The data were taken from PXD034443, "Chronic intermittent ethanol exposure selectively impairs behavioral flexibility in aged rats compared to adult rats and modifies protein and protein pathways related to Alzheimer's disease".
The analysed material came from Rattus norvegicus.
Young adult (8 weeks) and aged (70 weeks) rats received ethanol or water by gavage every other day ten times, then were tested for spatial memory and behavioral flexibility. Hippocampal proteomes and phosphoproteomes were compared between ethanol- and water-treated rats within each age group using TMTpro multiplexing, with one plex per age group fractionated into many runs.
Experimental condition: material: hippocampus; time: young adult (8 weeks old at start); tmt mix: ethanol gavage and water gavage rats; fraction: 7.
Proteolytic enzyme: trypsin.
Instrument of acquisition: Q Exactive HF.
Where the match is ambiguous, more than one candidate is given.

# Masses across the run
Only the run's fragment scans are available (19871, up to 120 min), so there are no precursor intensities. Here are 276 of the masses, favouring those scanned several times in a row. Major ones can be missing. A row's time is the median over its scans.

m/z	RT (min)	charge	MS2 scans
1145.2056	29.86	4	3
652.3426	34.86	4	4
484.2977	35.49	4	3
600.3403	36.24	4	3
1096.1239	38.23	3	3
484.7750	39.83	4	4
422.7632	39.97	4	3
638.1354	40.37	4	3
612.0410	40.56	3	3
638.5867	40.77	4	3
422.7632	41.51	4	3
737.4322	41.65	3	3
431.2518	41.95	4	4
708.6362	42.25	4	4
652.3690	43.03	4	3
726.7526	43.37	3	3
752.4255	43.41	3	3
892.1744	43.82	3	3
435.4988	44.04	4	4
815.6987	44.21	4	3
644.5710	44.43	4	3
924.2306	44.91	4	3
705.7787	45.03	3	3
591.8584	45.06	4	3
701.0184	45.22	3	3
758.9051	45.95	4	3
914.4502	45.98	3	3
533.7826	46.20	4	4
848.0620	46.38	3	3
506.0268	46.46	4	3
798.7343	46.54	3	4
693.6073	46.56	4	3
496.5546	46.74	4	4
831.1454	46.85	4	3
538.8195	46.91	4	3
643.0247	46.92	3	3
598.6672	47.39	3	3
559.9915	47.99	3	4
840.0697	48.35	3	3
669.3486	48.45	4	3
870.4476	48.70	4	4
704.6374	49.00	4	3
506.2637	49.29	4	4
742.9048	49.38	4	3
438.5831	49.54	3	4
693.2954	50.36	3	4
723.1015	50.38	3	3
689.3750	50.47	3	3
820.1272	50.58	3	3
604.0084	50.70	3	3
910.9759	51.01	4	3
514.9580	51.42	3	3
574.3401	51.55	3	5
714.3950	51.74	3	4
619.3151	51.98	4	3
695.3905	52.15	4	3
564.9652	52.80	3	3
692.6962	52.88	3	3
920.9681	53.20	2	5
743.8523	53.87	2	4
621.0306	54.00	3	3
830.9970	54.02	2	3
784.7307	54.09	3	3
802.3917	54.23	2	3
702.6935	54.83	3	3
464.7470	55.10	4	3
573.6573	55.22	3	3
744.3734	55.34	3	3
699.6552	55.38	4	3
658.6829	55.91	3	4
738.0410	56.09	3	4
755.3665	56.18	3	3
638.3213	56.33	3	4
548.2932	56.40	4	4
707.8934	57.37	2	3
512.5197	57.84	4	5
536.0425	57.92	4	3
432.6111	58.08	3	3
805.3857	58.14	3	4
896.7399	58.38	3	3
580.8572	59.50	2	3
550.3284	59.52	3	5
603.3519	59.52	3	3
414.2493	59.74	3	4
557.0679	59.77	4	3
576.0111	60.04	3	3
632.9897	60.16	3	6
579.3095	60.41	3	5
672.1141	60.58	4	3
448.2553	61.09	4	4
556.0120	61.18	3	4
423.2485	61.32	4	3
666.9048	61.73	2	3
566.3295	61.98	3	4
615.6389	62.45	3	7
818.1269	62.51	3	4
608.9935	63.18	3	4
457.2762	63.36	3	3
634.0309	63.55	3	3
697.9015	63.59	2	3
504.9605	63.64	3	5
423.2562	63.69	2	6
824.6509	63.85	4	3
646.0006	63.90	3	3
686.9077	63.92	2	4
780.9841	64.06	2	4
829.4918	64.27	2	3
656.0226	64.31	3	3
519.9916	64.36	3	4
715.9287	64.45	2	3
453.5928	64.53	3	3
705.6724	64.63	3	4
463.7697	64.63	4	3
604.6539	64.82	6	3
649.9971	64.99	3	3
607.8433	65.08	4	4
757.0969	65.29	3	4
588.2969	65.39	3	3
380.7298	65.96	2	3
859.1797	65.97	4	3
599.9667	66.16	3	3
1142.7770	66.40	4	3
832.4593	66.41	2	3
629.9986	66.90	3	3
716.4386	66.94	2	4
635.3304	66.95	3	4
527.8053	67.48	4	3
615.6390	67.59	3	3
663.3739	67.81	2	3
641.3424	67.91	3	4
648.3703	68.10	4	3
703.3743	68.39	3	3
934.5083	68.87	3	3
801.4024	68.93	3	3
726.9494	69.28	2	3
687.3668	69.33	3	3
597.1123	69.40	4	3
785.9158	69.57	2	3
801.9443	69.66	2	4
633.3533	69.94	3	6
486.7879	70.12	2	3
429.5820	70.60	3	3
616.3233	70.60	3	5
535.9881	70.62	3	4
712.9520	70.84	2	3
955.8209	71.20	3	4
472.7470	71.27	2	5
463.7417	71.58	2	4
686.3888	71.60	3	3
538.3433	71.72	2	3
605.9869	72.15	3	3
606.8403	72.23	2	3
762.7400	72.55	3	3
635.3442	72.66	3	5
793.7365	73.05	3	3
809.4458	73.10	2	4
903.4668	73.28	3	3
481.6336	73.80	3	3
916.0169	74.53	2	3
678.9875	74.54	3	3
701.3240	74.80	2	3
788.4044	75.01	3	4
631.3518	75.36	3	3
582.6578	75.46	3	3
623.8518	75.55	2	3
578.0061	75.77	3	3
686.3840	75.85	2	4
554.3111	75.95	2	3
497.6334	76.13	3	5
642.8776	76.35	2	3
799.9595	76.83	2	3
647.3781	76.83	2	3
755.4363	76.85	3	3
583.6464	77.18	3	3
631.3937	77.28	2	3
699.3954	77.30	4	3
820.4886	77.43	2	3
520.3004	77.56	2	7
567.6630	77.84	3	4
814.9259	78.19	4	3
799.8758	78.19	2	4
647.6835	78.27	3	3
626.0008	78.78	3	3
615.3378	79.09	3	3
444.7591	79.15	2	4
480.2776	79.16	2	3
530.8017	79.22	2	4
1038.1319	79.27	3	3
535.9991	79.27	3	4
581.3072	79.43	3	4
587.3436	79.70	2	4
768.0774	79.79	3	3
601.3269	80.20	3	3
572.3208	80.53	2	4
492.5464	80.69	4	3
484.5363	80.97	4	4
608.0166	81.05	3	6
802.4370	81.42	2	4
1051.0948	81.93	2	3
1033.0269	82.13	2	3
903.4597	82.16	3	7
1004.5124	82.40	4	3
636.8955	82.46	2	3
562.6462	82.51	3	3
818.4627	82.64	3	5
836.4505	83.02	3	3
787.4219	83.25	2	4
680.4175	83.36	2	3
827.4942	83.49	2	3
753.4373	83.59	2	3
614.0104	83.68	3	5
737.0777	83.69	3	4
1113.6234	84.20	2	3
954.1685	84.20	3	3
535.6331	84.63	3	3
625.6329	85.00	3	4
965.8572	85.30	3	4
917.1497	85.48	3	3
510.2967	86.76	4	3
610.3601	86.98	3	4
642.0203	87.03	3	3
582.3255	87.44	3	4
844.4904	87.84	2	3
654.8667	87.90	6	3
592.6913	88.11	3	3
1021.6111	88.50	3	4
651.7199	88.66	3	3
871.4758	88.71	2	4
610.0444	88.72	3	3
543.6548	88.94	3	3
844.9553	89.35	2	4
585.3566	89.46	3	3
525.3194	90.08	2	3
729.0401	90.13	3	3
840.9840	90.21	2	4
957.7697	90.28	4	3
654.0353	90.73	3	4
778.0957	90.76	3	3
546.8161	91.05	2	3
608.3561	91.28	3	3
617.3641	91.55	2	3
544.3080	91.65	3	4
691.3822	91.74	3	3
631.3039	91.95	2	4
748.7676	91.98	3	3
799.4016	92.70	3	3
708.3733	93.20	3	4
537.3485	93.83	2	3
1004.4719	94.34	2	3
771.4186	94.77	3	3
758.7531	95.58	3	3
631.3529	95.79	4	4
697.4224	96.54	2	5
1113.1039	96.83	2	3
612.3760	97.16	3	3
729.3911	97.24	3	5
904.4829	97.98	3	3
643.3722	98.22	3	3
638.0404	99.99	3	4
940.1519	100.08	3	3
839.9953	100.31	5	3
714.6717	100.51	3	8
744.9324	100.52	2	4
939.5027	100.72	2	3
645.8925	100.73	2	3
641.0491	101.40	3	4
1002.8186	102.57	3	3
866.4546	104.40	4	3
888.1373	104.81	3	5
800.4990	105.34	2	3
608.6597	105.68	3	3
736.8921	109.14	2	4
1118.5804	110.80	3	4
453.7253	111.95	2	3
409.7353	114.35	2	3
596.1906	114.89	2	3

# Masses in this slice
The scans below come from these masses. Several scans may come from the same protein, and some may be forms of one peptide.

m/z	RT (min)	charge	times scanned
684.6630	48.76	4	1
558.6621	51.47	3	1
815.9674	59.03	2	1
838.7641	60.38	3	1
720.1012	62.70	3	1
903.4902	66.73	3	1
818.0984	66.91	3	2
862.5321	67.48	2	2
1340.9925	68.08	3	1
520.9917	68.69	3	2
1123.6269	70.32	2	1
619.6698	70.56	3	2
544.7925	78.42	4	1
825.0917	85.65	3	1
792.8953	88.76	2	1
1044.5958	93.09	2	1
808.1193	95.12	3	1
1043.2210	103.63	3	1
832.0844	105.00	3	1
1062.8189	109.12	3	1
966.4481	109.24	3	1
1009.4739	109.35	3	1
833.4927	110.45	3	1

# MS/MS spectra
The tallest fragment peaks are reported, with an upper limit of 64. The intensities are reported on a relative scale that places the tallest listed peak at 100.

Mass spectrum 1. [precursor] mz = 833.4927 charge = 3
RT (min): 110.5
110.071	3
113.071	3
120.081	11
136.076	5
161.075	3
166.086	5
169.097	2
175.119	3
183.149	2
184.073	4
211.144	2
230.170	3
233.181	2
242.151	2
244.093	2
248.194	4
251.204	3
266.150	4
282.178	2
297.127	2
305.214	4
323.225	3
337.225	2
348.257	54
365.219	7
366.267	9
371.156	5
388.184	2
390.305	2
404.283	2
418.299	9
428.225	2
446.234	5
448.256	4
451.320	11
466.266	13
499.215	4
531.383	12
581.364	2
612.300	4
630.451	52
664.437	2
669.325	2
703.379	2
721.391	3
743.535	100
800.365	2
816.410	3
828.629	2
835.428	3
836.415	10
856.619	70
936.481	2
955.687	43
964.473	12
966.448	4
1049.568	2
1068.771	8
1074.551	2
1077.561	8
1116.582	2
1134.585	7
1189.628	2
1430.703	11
Hits:
- [+304.2071]-LLVILVIPPAVTPGTDQLGMF	highly likely
From: Chitinase domain-containing protein 1 (Chid1, A0JPQ9)
Peak annotations: y1 166.09, y2 297.13, y14 1430.70, b1 418.30, b2 531.38, b3 630.45, b4 743.54, b5 856.62, b6 955.69, b7 1068.77, a1 390.31, a5 828.63, internal PA 169.10, internal IP-CO 183.15, internal IP 211.14, internal QL 242.15, internal DQ 244.09, internal PPA 266.15, internal PPAV 365.22, internal PGTD 371.16, internal PPAVT 466.27, internal PGTDQ 499.22, internal PGTDQL 612.30, imm. F 120.08, cleaved tag 305.21

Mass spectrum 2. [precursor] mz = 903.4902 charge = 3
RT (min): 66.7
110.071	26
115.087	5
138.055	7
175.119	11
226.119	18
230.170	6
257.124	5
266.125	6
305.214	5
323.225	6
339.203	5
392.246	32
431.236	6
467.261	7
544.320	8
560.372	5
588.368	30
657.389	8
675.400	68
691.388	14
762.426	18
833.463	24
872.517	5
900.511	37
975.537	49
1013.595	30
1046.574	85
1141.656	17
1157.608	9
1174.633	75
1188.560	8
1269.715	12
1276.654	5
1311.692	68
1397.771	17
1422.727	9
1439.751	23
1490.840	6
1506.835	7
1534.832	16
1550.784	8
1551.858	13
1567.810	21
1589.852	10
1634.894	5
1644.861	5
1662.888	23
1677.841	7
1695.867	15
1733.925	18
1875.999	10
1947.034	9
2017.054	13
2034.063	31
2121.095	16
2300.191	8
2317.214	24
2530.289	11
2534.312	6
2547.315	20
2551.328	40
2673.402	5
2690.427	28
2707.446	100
Hits:
- [+304.2071]-SPVSPQLQQQHQAAAAAFLQQR	almost certain
From: Cytoplasmic polyadenylation element binding protein 2 (Cpeb2, A0ABK0LST5)
Peak annotations: y1 175.12, y3 431.24, y4 544.32, y5 691.39, y6 762.43, y7 833.46, y9 975.54, y10 1046.57, y11 1174.63, y12 1311.69, y13 1439.75, y14 1567.81, y15 1695.87, y18 2034.06, y19 2121.10, y21 2317.21, b1 392.25, b3 588.37, b4 675.40, b6 900.51, b7 1013.60, b8 1141.66, b9 1269.72, b10 1397.77, b11 1534.83, b12 1662.89, b13 1733.93, b15 1876.00, b16 1947.03, y11-NH3 1157.61, y13-NH3 1422.73, y14-NH3 1550.78, y21-NH3 2300.19, b4-H2O 657.39, a3 560.37, a6 872.52, a11 1506.84, a12 1634.89, internal PQ 226.12, internal QQ 257.12, internal QH 266.13, internal PQL 339.20, internal PQLQ 467.26, imm. H 110.07, cleaved tag 305.21

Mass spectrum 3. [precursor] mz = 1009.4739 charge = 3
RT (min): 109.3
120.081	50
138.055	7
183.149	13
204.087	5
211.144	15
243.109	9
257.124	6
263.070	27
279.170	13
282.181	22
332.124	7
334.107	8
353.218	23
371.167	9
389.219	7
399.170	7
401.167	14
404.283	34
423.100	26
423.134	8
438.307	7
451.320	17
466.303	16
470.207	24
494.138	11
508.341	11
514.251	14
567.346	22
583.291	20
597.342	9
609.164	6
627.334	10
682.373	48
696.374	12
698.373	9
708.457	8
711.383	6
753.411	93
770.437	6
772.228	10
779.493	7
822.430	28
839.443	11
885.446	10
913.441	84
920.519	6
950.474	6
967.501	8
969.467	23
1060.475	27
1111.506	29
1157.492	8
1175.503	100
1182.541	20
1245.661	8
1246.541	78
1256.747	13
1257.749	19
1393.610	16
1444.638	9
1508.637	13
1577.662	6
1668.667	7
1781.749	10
Hits:
- [+304.2071]-VYDAC[+57.0215]M[+15.9949]DAFDC[+57.0215]LPLAALMNQQFL	almost certain
From: Protein phosphatase 3 catalytic subunit alpha (Ppp3ca, P63329)
Peak annotations: y2 279.17, y11 1245.66, b1 404.28, b2 567.35, b3 682.37, b4 753.41, b5 913.44, b6 1060.48, b7 1175.50, b8 1246.54, b9 1393.61, b10 1508.64, b11 1668.67, b12 1781.75, y3-H2O 389.22, b7-CH4SO 1111.51, b7-H2O 1157.49, b8-CH4SO 1182.54, b10-CH4SO 1444.64, a5 885.45, internal LP-CO 183.15, internal LP 211.14, internal NQ 243.11, internal QQ 257.12, internal M[+15.9949]D 263.07, internal PLA 282.18, internal M[+15.9949]DA 334.11, internal PLAA 353.22, internal NQQ 371.17, internal C[+57.0215]M[+15.9949]D 423.10, internal FDC[+57.0215] 423.13, internal PLAAL 466.30, internal DAC[+57.0215]M[+15.9949] 494.14, internal PLAALM 597.34, imm. F 120.08

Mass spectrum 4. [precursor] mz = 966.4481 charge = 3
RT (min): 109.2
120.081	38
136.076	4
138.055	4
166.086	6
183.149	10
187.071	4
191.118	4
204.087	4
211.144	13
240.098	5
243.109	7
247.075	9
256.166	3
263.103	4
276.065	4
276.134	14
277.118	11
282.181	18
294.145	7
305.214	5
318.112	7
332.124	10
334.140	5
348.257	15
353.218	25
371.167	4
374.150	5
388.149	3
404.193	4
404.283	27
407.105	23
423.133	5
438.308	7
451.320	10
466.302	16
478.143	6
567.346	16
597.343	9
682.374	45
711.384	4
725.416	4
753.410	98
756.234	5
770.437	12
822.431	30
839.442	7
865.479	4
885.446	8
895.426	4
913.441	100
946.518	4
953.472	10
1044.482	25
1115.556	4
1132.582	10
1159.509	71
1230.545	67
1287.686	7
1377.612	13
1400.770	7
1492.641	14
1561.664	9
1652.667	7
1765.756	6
Relative to scan 3, the neutral mass is about 129.08 Da lighter. The peaks in common include scan 3's b1, b2, b3, b4 and b5. Shifted by that mass: that scan's b12 to 1652.67 (b11 here).
Hits:
- [+304.2071]-VYDAC[+57.0215]MDAFDC[+57.0215]LPLAALMNQQF	almost certain
From: Protein phosphatase 3 catalytic subunit alpha (Ppp3ca, P63329)
Peak annotations: y1 166.09, y2 294.15, y10 1132.58, b1 404.28, b2 567.35, b3 682.37, b4 753.41, b5 913.44, b6 1044.48, b7 1159.51, b8 1230.55, b9 1377.61, b10 1492.64, b11 1652.67, b12 1765.76, y2-H2O 276.13, y2-NH3 277.12, y3-H2O 404.19, y10-NH3 1115.56, b5-H2O 895.43, a4 725.42, a5 885.45, internal LP-CO 183.15, internal DA 187.07, internal LP 211.14, internal NQ 243.11, internal MD 247.08, internal LAA 256.17, internal FD 263.10, internal DC[+57.0215] 276.07, internal PLA 282.18, internal MDA 318.11, internal DAF 334.14, internal PLAA 353.22, internal NQQ 371.17, internal MNQ 374.15, internal C[+57.0215]MD 407.11, internal FDC[+57.0215] 423.13, internal PLAAL 466.30, internal DAC[+57.0215]M 478.14, internal PLAALM 597.34, imm. F 120.08, imm. Y 136.08, cleaved tag 305.21

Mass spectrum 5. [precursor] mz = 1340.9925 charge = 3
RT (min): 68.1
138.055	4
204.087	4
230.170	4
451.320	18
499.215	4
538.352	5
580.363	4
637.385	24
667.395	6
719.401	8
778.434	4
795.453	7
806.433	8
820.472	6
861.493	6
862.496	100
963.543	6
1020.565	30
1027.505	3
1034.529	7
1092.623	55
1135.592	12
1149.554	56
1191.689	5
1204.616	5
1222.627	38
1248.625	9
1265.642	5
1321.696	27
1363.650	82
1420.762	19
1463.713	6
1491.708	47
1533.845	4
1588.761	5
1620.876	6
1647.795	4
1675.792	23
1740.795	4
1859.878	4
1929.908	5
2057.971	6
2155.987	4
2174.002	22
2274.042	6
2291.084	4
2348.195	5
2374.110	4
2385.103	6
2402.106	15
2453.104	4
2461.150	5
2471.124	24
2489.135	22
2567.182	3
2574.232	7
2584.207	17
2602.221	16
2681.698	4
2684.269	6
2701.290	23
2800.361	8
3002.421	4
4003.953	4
Hits: none found

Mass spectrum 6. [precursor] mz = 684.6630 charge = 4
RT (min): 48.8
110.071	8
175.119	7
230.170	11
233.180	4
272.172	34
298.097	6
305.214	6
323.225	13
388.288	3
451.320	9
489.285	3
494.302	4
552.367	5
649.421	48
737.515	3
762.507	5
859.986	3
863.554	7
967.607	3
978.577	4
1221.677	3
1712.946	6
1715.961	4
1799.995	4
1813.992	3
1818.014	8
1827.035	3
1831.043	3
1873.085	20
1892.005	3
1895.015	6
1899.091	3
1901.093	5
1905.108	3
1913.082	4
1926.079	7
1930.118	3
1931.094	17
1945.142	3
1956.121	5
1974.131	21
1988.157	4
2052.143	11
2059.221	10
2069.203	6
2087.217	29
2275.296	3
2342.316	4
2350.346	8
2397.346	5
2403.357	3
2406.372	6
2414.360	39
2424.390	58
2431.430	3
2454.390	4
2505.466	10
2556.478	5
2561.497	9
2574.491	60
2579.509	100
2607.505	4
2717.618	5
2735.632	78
Hits:
- [+304.2071]-K[+304.2071]TETQEK[+304.2071]N[+0.9840]TLPTK[+304.2071]	almost certain
From: Thymosin beta-10 (Tmsb10, P63312)
Peak annotations: y1 451.32, y2 552.37, y3 649.42, y4 762.51, y5 863.55, y6 978.58, b1 737.52, b3 967.61, b8 1873.09, b9 1974.13, b10 2087.22, b9-H2O 1956.12, b10-H2O 2069.20, a10 2059.22, prec 2735.63, cleaved tag 305.21

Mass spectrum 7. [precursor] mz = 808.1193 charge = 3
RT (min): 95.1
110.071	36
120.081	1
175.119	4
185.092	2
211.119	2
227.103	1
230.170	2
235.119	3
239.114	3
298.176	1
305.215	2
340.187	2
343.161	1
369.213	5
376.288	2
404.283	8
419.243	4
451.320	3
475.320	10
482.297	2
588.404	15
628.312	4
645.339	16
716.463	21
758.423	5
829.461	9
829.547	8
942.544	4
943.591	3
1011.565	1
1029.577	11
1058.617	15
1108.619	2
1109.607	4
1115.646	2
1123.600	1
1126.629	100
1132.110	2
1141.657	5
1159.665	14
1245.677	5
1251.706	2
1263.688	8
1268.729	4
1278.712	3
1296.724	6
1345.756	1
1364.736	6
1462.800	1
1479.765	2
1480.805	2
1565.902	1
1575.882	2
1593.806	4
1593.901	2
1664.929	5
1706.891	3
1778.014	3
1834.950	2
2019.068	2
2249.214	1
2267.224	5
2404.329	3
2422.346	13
Hits:
- [+304.2071]-VAIQLNDTHPSLAIPELMR	almost certain
From: Alpha-1,4 glucan phosphorylase (Pygm, B1WBU9)
Peak annotations: y1 175.12, y3 419.24, y5 645.34, y6 758.42, y7 829.46, y8 942.54, y9 1029.58, y10 1126.63, y11 1263.69, y12 1364.74, y13 1479.77, y14 1593.81, y15 1706.89, y16 1834.95, y18 2019.07, b1 404.28, b2 475.32, b3 588.40, b4 716.46, b5 829.55, b6 943.59, b7 1058.62, b8 1159.67, b9 1296.72, b11 1480.81, b12 1593.90, b13 1664.93, b14 1778.01, y5-NH3 628.31, y9-H2O 1011.57, y10-H2O 1108.62, y10-NH3 1109.61, y11-H2O 1245.68, b8-H2O 1141.66, b9-H2O 1278.71, b11-H2O 1462.80, b12-H2O 1575.88, a1 376.29, a9 1268.73, a12 1565.90, prec 2422.35, internal PS 185.09, internal TH-CO 211.12, internal PE 227.10, internal HP 235.12, internal TH 239.11, internal PSL 298.18, internal IPE 340.19, internal LND 343.16, internal PSLA 369.21, internal PSLAI 482.30, imm. H 110.07, cleaved tag 305.22

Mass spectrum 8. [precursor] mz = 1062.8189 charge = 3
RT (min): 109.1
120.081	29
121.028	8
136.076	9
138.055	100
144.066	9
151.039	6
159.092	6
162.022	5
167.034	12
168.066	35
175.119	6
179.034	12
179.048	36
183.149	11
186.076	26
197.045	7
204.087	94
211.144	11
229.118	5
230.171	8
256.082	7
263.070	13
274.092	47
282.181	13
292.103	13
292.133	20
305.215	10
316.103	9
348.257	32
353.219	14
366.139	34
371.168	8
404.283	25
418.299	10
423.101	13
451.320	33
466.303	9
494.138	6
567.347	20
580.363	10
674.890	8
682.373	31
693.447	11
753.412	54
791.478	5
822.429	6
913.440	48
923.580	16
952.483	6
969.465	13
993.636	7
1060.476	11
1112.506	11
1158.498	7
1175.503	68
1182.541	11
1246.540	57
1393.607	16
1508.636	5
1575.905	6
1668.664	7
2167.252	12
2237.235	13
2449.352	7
Against scan 3, the neutral mass is about 160.03 Da heavier. Shared peaks include scan 3's b4, b5, b6, b7, b8, b9, b10 and b11.
Hits:
- [+304.2071]-VYDAC[+57.0215]M[+15.9949]DAFDC[+57.0215]LPLAALMNQQFLC[+57.0215]	almost certain
From: Protein phosphatase 3 catalytic subunit alpha (Ppp3ca, P63329)
Peak annotations: y1 179.05, y2 292.13, b1 404.28, b2 567.35, b3 682.37, b4 753.41, b5 913.44, b6 1060.48, b7 1175.50, b8 1246.54, b9 1393.61, b10 1508.64, b11 1668.66, b8-CH4SO 1182.54, internal PLA 282.18, internal PLAA 353.22, internal NQQ 371.17, internal C[+57.0215]M[+15.9949]D 423.10, internal PLAAL 466.30, internal DAC[+57.0215]M[+15.9949] 494.14, imm. F 120.08, imm. Y 136.08, cleaved tag 305.22

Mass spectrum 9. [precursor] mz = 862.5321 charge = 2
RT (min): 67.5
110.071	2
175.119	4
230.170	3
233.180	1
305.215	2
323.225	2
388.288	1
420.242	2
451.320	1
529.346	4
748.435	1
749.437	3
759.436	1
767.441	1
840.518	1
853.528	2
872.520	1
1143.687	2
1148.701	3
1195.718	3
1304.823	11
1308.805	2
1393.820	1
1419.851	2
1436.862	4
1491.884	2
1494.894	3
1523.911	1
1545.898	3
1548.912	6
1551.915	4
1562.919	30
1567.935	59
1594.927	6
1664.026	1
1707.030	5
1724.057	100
Hits:
- [+304.2071]-DK[+304.2071]LTELQLR	highly likely
From: Tmed4 protein (Tmed4, B5DEM3)
Peak annotations: y1 175.12, y4 529.35, y6 759.44, y7 872.52, y8 1304.82, b1 420.24, b5 1195.72, b6 1308.81, b7 1436.86, prec-H2O^2+ 853.53, prec 1724.06, cleaved tag 305.22

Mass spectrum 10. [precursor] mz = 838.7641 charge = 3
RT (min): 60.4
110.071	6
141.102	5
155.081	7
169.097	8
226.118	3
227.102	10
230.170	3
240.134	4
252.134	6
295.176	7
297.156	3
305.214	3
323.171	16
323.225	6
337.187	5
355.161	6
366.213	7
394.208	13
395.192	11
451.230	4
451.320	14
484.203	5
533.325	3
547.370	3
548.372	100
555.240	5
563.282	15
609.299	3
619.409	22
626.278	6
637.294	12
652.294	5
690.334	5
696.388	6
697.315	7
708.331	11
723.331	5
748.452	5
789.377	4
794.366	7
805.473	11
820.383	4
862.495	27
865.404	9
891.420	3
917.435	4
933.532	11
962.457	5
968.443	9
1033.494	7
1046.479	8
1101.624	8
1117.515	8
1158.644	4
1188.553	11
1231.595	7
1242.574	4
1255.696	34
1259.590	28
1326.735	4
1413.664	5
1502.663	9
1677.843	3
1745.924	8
Hits: no confident match

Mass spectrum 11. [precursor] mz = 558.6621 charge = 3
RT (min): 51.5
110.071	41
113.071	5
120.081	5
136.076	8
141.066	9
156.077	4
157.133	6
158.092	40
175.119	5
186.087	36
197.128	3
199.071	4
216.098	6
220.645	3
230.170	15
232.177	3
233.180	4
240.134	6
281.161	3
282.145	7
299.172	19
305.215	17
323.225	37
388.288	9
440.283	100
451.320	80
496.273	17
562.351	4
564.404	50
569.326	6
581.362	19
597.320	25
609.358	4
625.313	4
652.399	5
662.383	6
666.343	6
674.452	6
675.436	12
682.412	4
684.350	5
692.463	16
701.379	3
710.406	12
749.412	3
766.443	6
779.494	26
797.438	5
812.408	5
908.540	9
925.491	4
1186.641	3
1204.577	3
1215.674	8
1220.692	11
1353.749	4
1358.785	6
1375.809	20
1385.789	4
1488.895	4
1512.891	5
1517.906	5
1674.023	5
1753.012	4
Hits:
- [+304.2071]-NALYESQLK[+304.2071]	almost certain
From: Transmembrane protein 181 (Tmem181, A0A8I6GD86)
Peak annotations: y1 451.32, y2 564.40, y3 692.46, y4 779.49, y5 908.54, b4 766.44, y3-H2O 674.45, y3-NH3 675.44, b4-NH3 749.41, imm. Y 136.08, cleaved tag 305.22

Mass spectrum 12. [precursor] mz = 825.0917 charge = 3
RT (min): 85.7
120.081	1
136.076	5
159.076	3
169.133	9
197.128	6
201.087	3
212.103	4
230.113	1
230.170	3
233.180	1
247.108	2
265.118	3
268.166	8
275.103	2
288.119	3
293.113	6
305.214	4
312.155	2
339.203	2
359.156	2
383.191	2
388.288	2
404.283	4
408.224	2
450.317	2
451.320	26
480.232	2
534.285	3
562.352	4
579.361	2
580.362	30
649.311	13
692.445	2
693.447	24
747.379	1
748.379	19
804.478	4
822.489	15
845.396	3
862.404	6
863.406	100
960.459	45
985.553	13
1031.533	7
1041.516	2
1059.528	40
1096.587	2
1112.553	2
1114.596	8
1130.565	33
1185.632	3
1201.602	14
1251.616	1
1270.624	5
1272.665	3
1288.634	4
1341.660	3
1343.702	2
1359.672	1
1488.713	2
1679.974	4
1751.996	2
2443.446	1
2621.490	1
Hits:
- [+304.2071]-NDDVDPVAASAEYELEK[+304.2071]	almost certain
From: Neurabin-1 (Ppp1r9a, O35867)
Peak annotations: y1 451.32, y2 580.36, y3 693.45, y4 822.49, y5 985.55, y6 1114.60, y7 1185.63, y8 1272.67, y9 1343.70, b2 534.29, b3 649.31, b4 748.38, b5 863.41, b6 960.46, b7 1059.53, b8 1130.57, b9 1201.60, b10 1288.63, b11 1359.67, b12 1488.71, y2-H2O 562.35, y4-H2O 804.48, y6-H2O 1096.59, b5-H2O 845.40, b7-H2O 1041.52, b8-H2O 1112.55, b10-H2O 1270.62, b11-H2O 1341.66, a7 1031.53, internal AS 159.08, internal PV-CO 169.13, internal PV 197.13, internal AE 201.09, internal AAS-H2O 212.10, internal AAS 230.11, internal EY-CO 265.12, internal PVA 268.17, internal EY-H2O 275.10, internal SAE 288.12, internal EY 293.11, internal VDP 312.16, internal PVAA 339.20, internal ASAE 359.16, internal DPVA 383.19, imm. Y 136.08, cleaved tag 305.21

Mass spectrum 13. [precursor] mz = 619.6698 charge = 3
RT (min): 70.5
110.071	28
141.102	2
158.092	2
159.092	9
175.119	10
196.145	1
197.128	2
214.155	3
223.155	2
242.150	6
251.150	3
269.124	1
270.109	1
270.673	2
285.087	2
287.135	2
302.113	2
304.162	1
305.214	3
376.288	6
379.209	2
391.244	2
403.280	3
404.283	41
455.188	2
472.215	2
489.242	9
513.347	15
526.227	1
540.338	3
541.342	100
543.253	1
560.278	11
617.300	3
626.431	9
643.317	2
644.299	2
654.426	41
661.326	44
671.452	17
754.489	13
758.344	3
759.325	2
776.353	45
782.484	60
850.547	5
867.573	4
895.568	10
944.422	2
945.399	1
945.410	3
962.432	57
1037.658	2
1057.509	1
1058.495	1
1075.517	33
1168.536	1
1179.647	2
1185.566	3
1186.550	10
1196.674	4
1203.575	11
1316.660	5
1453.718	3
Hits:
- [+304.2071]-VHLQLWDTAGQER	almost certain
From: Ras-related protein Rab-27B (Rab27b, Q99P74)
Peak annotations: y1 175.12, y2 304.16, y4 489.24, y5 560.28, y6 661.33, y7 776.35, y8 962.43, y9 1075.52, y10 1203.58, y11 1316.66, y12 1453.72, b1 404.28, b2 541.34, b3 654.43, b4 782.48, b5 895.57, b7 1196.67, y1-NH3 158.09, y2-NH3 287.14, y4-NH3 472.22, y5-NH3 543.25, y6-H2O 643.32, y6-NH3 644.30, y7-H2O 758.34, y7-NH3 759.33, y8-H2O 944.42, y8-NH3 945.41, y9-H2O 1057.51, y9-NH3 1058.50, y10-H2O 1185.57, y10-NH3 1186.55, b7-NH3 1179.65, a1 376.29, a2 513.35, a3 626.43, a4 754.49, a5 867.57, internal LQ-CO 214.16, internal HL-CO 223.16, internal LQ 242.15, internal HL 251.15, internal WD 302.11, internal HLQ 379.21, imm. H 110.07, imm. W 159.09, cleaved tag 305.21

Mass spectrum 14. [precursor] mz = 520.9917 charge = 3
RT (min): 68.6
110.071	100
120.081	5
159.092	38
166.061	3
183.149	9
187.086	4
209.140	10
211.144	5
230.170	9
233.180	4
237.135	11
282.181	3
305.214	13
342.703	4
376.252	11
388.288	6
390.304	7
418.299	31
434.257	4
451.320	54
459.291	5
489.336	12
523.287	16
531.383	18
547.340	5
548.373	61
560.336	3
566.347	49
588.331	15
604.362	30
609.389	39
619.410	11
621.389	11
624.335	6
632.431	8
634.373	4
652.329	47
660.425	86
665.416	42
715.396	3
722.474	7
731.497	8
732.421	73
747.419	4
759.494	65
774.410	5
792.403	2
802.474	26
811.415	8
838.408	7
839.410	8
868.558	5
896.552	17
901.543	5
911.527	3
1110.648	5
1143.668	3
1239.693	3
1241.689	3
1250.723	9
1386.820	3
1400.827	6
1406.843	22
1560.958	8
Hits:
- [+304.2071]-LADQPLAPK[+304.2071]	highly likely
From: Ubiquitin-like 7 (Ubl7, A0A8I5ZWS3)
Peak annotations: y1 451.32, y2 548.37, y3 619.41, y8 1143.67, b1 418.30, b2 489.34, b3 604.36, b4 732.42, b8 1110.65, b4-NH3 715.40, a1 390.30, prec 1560.96, internal PLA 282.18, cleaved tag 305.21
Another precursor seems to contribute: [+304.2071]-ILEVHVDK[+304.2071] [z=3] - b2 531.38, y2 566.35, b3 660.43, y3 665.42, b4 759.49, y4 802.47, b5 896.55, y5 901.54

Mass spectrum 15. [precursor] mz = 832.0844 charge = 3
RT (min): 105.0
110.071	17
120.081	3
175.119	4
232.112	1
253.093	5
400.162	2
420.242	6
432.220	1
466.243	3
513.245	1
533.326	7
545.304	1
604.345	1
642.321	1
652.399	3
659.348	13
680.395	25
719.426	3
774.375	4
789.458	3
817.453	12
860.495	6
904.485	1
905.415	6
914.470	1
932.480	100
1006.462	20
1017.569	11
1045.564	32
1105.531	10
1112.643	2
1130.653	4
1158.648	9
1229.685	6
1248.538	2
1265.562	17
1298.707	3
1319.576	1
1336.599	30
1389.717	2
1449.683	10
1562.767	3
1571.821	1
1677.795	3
Hits:
- [+304.2071]-DIFHDLIAC[+57.0215]VTMDNLQER	almost certain
From: SLIT-ROBO Rho GTPase-activating protein 2 (Srgap2, D4A208)
Peak annotations: y1 175.12, y3 432.22, y4 545.30, y5 659.35, y6 774.38, y7 905.42, y8 1006.46, y9 1105.53, y10 1265.56, y11 1336.60, y12 1449.68, y13 1562.77, y14 1677.80, b1 420.24, b2 533.33, b3 680.40, b4 817.45, b5 932.48, b6 1045.56, b7 1158.65, b8 1229.69, b9 1389.72, y5-NH3 642.32, y10-NH3 1248.54, y11-NH3 1319.58, b5-H2O 914.47, b11-H2O 1571.82, a3 652.40, a4 789.46, a5 904.49, a6 1017.57, a7 1130.65, internal HD 253.09, internal FHD 400.16, internal IFHD 513.25, imm. H 110.07, imm. F 120.08

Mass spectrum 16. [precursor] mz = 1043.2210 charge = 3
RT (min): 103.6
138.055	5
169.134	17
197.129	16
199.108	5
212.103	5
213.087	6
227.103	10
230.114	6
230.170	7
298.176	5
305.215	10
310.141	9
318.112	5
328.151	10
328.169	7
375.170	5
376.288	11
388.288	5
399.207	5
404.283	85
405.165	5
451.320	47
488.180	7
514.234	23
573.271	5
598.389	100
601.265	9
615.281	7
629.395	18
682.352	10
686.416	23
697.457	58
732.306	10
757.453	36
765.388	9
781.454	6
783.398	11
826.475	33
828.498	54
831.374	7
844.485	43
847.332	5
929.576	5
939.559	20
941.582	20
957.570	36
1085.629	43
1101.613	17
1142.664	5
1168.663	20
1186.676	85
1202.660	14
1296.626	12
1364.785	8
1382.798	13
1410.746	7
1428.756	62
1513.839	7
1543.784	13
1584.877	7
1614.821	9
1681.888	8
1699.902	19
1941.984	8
Hits:
- [+304.2071]-VPQGASLQTPVMADPETC[+57.0215]LMVFK[+304.2071]	almost certain
From: FHF complex subunit HOOK-interacting protein 1B (Fhip1b, Q66H54)
Peak annotations: y1 451.32, y2 598.39, y3 697.46, y4 828.50, y5 941.58, y6 1101.61, y7 1202.66, y9 1428.76, y10 1543.78, y11 1614.82, y14 1941.98, b1 404.28, b3 629.40, b4 686.42, b5 757.45, b6 844.49, b7 957.57, b8 1085.63, b9 1186.68, b11 1382.80, b12 1513.84, b13 1584.88, b14 1699.90, y9-H2O 1410.75, b6-H2O 826.48, b7-H2O 939.56, b9-H2O 1168.66, b11-H2O 1364.79, b14-H2O 1681.89, a1 376.29, a7 929.58, internal PV-CO 169.13, internal PV 197.13, internal TP 199.11, internal QT-H2O 212.10, internal DP 213.09, internal PE 227.10, internal QT 230.11, internal TPV 298.18, internal PET-H2O 310.14, internal MAD 318.11, internal PET 328.15, internal PVM 328.17, internal TC[+57.0215]L 375.17, internal PVMA 399.21, internal C[+57.0215]LM 405.17, internal PETC[+57.0215] 488.18, internal PVMAD 514.23, internal PETC[+57.0215]L 601.27, internal PETC[+57.0215]LM 732.31, cleaved tag 305.22

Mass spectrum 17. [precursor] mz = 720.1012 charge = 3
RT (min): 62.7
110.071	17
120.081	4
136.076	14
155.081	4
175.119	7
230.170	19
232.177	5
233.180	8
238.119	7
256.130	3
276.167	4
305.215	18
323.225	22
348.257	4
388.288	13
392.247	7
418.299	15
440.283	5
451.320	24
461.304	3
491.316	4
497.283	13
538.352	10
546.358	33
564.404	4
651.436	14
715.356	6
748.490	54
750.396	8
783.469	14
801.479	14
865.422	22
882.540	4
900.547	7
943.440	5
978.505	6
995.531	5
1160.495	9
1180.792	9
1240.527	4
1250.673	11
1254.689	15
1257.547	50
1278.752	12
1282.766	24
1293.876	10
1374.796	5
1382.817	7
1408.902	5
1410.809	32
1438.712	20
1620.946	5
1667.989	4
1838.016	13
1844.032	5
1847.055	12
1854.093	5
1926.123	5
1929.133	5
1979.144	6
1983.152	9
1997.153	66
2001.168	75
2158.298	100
Hits:
- [+304.2071]-SVSGDDIK[+304.2071]PLSK[+304.2071]	almost certain
From: Receptor-type tyrosine-protein phosphatase zeta (Ptprz1, Q62656)
Peak annotations: y1 451.32, y2 538.35, y3 651.44, y4 748.49, y5 1180.79, y6 1293.88, y7 1408.90, y10 1667.99, b1 392.25, b2 491.32, b5 750.40, b6 865.42, b7 978.51, b8 1410.81, b10 1620.95, a8 1382.82, prec 2158.30, cleaved tag 305.22

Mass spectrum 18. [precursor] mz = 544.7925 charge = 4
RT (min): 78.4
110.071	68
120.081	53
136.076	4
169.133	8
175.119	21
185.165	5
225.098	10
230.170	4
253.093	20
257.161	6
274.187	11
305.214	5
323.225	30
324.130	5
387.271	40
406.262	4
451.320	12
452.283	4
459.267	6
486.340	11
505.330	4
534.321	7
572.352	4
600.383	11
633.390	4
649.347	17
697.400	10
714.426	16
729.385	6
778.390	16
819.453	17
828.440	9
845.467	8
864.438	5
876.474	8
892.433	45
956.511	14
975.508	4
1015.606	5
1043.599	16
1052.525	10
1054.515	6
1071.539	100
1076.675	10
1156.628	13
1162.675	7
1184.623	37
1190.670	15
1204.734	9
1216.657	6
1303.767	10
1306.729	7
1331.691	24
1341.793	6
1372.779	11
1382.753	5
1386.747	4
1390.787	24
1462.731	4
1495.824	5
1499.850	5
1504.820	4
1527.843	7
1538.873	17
Hits:
- [+304.2071]-DHATLNDIFMNNVIVR	almost certain
From: SLIT-ROBO Rho GTPase activating protein 3 (Srgap3, A0A8I6GHT9)
Peak annotations: y1 175.12, y2 274.19, y3 387.27, y4 486.34, y5 600.38, y6 714.43, y7 845.47, b4 729.39, b6 956.51, b7 1071.54, b8 1184.62, b9 1331.69, b10 1462.73, y2-NH3 257.16, y6-NH3 697.40, y7-NH3 828.44, y8-NH3 975.51, b7-NH3 1054.52, a8 1156.63, imm. H 110.07, imm. F 120.08, cleaved tag 305.21

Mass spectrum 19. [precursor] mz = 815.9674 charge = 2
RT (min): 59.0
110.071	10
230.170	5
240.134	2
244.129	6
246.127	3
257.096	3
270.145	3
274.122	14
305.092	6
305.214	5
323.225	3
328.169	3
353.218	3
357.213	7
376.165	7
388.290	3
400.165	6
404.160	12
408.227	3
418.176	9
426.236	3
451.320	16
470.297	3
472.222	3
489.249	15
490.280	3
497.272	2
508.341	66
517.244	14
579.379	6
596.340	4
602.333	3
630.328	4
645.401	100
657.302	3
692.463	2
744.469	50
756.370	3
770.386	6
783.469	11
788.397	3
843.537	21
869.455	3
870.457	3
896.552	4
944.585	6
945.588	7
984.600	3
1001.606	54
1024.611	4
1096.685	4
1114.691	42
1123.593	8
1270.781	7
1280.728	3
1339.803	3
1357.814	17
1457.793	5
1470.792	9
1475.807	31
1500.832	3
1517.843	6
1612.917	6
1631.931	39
Hits:
- LC[+57.0215]SGVLGTVVHGK[+304.2071]	almost certain
From: Mitochondrial carrier 2 (Mtch2, A0A8I6AK45)
Peak annotations: y1 451.32, y2 508.34, y3 645.40, y4 744.47, y5 843.54, y6 944.59, y7 1001.61, y8 1114.69, y10 1270.78, y11 1357.81, y12 1517.84, b2 274.12, b4 418.18, b5 517.24, b6 630.33, b8 788.40, b11 1123.59, y8-H2O 1096.69, y11-H2O 1339.80, b4-H2O 400.17, b8-H2O 770.39, b9-H2O 869.46, a2 246.13, a5 489.25, a6 602.33, internal SGV 244.13, internal C[+57.0215]SG 305.09, internal SGVL 357.21, internal C[+57.0215]SGV 404.16, imm. H 110.07, cleaved tag 305.21

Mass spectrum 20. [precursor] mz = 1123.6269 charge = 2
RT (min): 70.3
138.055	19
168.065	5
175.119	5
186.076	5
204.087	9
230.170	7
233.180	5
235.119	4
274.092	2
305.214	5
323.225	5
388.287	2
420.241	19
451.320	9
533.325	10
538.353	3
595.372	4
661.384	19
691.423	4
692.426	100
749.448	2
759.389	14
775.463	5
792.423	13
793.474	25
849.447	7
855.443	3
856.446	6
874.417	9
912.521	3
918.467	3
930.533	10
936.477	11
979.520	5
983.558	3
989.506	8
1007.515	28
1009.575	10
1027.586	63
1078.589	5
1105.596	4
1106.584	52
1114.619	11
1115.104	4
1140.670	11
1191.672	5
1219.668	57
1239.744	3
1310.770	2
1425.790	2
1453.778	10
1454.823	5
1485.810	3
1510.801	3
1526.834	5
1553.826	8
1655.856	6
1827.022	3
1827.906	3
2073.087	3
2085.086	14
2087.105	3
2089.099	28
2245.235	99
Hits:
- [+304.2071]-DIQMGSAVLPHTPGSK[+304.2071]	almost certain
From: Receptor-type tyrosine-protein phosphatase zeta (Ptprz1, Q62656)
Peak annotations: y1 451.32, y2 538.35, y3 595.37, y4 692.43, y5 793.47, y6 930.53, y7 1027.59, y8 1140.67, y9 1239.74, y10 1310.77, y12 1454.82, y15 1827.02, b1 420.24, b2 533.33, b3 661.38, b4 792.42, b5 849.45, b6 936.48, b7 1007.52, b8 1106.58, b9 1219.67, b11 1453.78, y5-H2O 775.46, y6-H2O 912.52, y7-H2O 1009.58, b6-H2O 918.47, b7-H2O 989.51, a7 979.52, a8 1078.59, a9 1191.67, a11 1425.79, prec-H2O^2+ 1114.62, prec-NH3^2+ 1115.10, internal PH 235.12, cleaved tag 305.21

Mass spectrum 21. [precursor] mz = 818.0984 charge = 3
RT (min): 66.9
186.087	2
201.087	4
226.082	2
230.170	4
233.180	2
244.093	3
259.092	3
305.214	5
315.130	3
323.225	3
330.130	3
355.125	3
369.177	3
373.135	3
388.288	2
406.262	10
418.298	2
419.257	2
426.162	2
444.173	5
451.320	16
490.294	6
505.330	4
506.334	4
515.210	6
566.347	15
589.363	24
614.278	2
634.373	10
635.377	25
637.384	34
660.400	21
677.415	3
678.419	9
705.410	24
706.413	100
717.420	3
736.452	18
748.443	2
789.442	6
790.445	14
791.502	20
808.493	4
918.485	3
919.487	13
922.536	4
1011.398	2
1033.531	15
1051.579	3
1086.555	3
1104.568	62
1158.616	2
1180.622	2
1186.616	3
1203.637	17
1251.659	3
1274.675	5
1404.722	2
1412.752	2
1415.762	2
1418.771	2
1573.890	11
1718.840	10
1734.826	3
Hits:
- [+304.2071]-NAVAEENAVAEENAVADK[+304.2071]	almost certain
From: Outer kinetochore KNL1 complex subunit ZWINT (Zwint, Q8VIL3)
Peak annotations: y1 451.32, y2 566.35, y3 637.38, y4 736.45, b1 419.26, b2 490.29, b3 589.36, b4 660.40, b5 789.44, b6 918.49, internal ENA 315.13, internal AEE 330.13, internal EEN-H2O 355.13, internal EEN 373.14, internal AEEN 444.17, cleaved tag 305.21

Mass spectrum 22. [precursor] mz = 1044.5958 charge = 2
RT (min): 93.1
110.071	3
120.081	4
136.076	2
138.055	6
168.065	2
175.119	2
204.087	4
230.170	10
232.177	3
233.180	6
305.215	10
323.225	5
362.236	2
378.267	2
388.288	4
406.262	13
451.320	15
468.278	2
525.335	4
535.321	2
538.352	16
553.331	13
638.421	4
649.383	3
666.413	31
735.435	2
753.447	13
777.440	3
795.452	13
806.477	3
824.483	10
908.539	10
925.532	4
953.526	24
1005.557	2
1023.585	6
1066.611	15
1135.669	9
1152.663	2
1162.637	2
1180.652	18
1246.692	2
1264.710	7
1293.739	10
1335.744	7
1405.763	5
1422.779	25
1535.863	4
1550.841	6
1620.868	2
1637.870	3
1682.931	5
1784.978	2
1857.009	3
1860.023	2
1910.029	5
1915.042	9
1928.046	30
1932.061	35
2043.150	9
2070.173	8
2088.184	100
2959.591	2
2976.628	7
Hits:
- [+304.2071]-TFLSAELNLEQSK[+304.2071]	almost certain
From: SLIT-ROBO Rho GTPase-activating protein 2 (Srgap2, D4A208)
Peak annotations: y1 451.32, y2 538.35, y4 795.45, y5 908.54, y7 1135.67, y8 1264.71, y9 1335.74, y11 1535.86, y12 1682.93, b1 406.26, b2 553.33, b3 666.41, b4 753.45, b5 824.48, b6 953.53, b7 1066.61, b8 1180.65, b9 1293.74, b10 1422.78, b11 1550.84, b12 1637.87, y3-NH3 649.38, y4-H2O 777.44, y6-NH3 1005.56, y8-H2O 1246.69, b2-H2O 535.32, b4-H2O 735.44, b5-H2O 806.48, b8-H2O 1162.64, b10-NH3 1405.76, a1 378.27, a2 525.34, a3 638.42, a6 925.53, a8 1152.66, prec 2088.18, imm. F 120.08, cleaved tag 305.22

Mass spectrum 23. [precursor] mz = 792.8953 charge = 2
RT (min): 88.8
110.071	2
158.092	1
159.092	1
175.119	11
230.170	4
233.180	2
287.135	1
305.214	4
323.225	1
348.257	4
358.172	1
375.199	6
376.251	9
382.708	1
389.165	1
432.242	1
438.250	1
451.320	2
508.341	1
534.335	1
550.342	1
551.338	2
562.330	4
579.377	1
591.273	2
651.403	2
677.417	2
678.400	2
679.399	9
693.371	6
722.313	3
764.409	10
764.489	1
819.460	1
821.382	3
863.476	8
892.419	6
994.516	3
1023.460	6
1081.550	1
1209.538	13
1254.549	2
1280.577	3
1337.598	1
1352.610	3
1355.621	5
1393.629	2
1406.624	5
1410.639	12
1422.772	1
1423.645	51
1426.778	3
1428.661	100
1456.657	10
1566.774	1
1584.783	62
Hits:
- [+304.2071]-AWMAVMSEAER	almost certain
From: Protein kinase C and casein kinase substrate in neurons 2 protein (Pacsin2, Q9QY17)
Peak annotations: y1 175.12, y3 375.20, y5 591.27, y6 722.31, y7 821.38, y8 892.42, y9 1023.46, y10 1209.54, b1 376.25, b2 562.33, b3 693.37, b4 764.41, b5 863.48, b6 994.52, b7 1081.55, y1-NH3 158.09, y2-NH3 287.14, y3-NH3 358.17, a1 348.26, a2 534.34, prec 1584.78, internal WMA 389.17, imm. W 159.09, cleaved tag 305.21

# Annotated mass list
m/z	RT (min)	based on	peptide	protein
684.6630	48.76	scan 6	[+304.2071]-K[+304.2071]TETQEK[+304.2071]N[+0.9840]TLPTK[+304.2071]	Tmsb10
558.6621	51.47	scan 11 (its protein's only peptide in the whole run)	[+304.2071]-NALYESQLK[+304.2071]	Tmem181 (rests on one peptide)
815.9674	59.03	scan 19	LC[+57.0215]SGVLGTVVHGK[+304.2071]	Mtch2
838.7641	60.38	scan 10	not assigned	-
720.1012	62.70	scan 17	[+304.2071]-SVSGDDIK[+304.2071]PLSK[+304.2071]	Ptprz1
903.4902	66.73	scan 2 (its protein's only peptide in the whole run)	[+304.2071]-SPVSPQLQQQHQAAAAAFLQQR	Cpeb2 (rests on one peptide)
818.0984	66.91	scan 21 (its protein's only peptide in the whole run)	[+304.2071]-NAVAEENAVAEENAVADK[+304.2071]	Zwint (rests on one peptide)
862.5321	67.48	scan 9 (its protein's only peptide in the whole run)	[+304.2071]-DK[+304.2071]LTELQLR	Tmed4 (rests on one peptide)
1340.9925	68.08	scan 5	not assigned	-
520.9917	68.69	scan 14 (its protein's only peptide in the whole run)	[+304.2071]-LADQPLAPK[+304.2071]	Ubl7 (rests on one peptide)
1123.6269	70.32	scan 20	[+304.2071]-DIQMGSAVLPHTPGSK[+304.2071]	Ptprz1
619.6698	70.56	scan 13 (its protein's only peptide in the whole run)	[+304.2071]-VHLQLWDTAGQER	Rab27b (rests on one peptide)
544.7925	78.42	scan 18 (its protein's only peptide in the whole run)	[+304.2071]-DHATLNDIFMNNVIVR	Srgap3 (rests on one peptide)
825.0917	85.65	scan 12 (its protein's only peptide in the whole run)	[+304.2071]-NDDVDPVAASAEYELEK[+304.2071]	Ppp1r9a (rests on one peptide)
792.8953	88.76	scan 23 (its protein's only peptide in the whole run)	[+304.2071]-AWMAVMSEAER	Pacsin2 (rests on one peptide)
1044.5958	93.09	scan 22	[+304.2071]-TFLSAELNLEQSK[+304.2071]	Srgap2
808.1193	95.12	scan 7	[+304.2071]-VAIQLNDTHPSLAIPELMR	Pygm
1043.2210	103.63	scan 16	[+304.2071]-VPQGASLQTPVMADPETC[+57.0215]LMVFK[+304.2071]	Fhip1b
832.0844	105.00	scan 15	[+304.2071]-DIFHDLIAC[+57.0215]VTMDNLQER	Srgap2
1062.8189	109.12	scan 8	[+304.2071]-VYDAC[+57.0215]M[+15.9949]DAFDC[+57.0215]LPLAALMNQQFLC[+57.0215]	Ppp3ca
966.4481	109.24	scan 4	[+304.2071]-VYDAC[+57.0215]MDAFDC[+57.0215]LPLAALMNQQF	Ppp3ca
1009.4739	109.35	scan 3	[+304.2071]-VYDAC[+57.0215]M[+15.9949]DAFDC[+57.0215]LPLAALMNQQFL	Ppp3ca
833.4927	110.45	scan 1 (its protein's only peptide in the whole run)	[+304.2071]-LLVILVIPPAVTPGTDQLGMF	Chid1 (rests on one peptide)

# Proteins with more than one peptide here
- Scans 3, 4 and 8: 3 peptides of Protein phosphatase 3 catalytic subunit alpha (Ppp3ca, P63329). These scans cover residues 174-197 of its 521 residues.
- Scans 15 and 22: 2 peptides of SLIT-ROBO Rho GTPase-activating protein 2 (Srgap2, D4A208). These scans cover residues 294-306 and 580-597 of its 1071 residues.
- Scans 17 and 20: 2 peptides of Receptor-type tyrosine-protein phosphatase zeta (Ptprz1, Q62656). These scans cover residues 1040-1051 and 1524-1539 of its 2316 residues.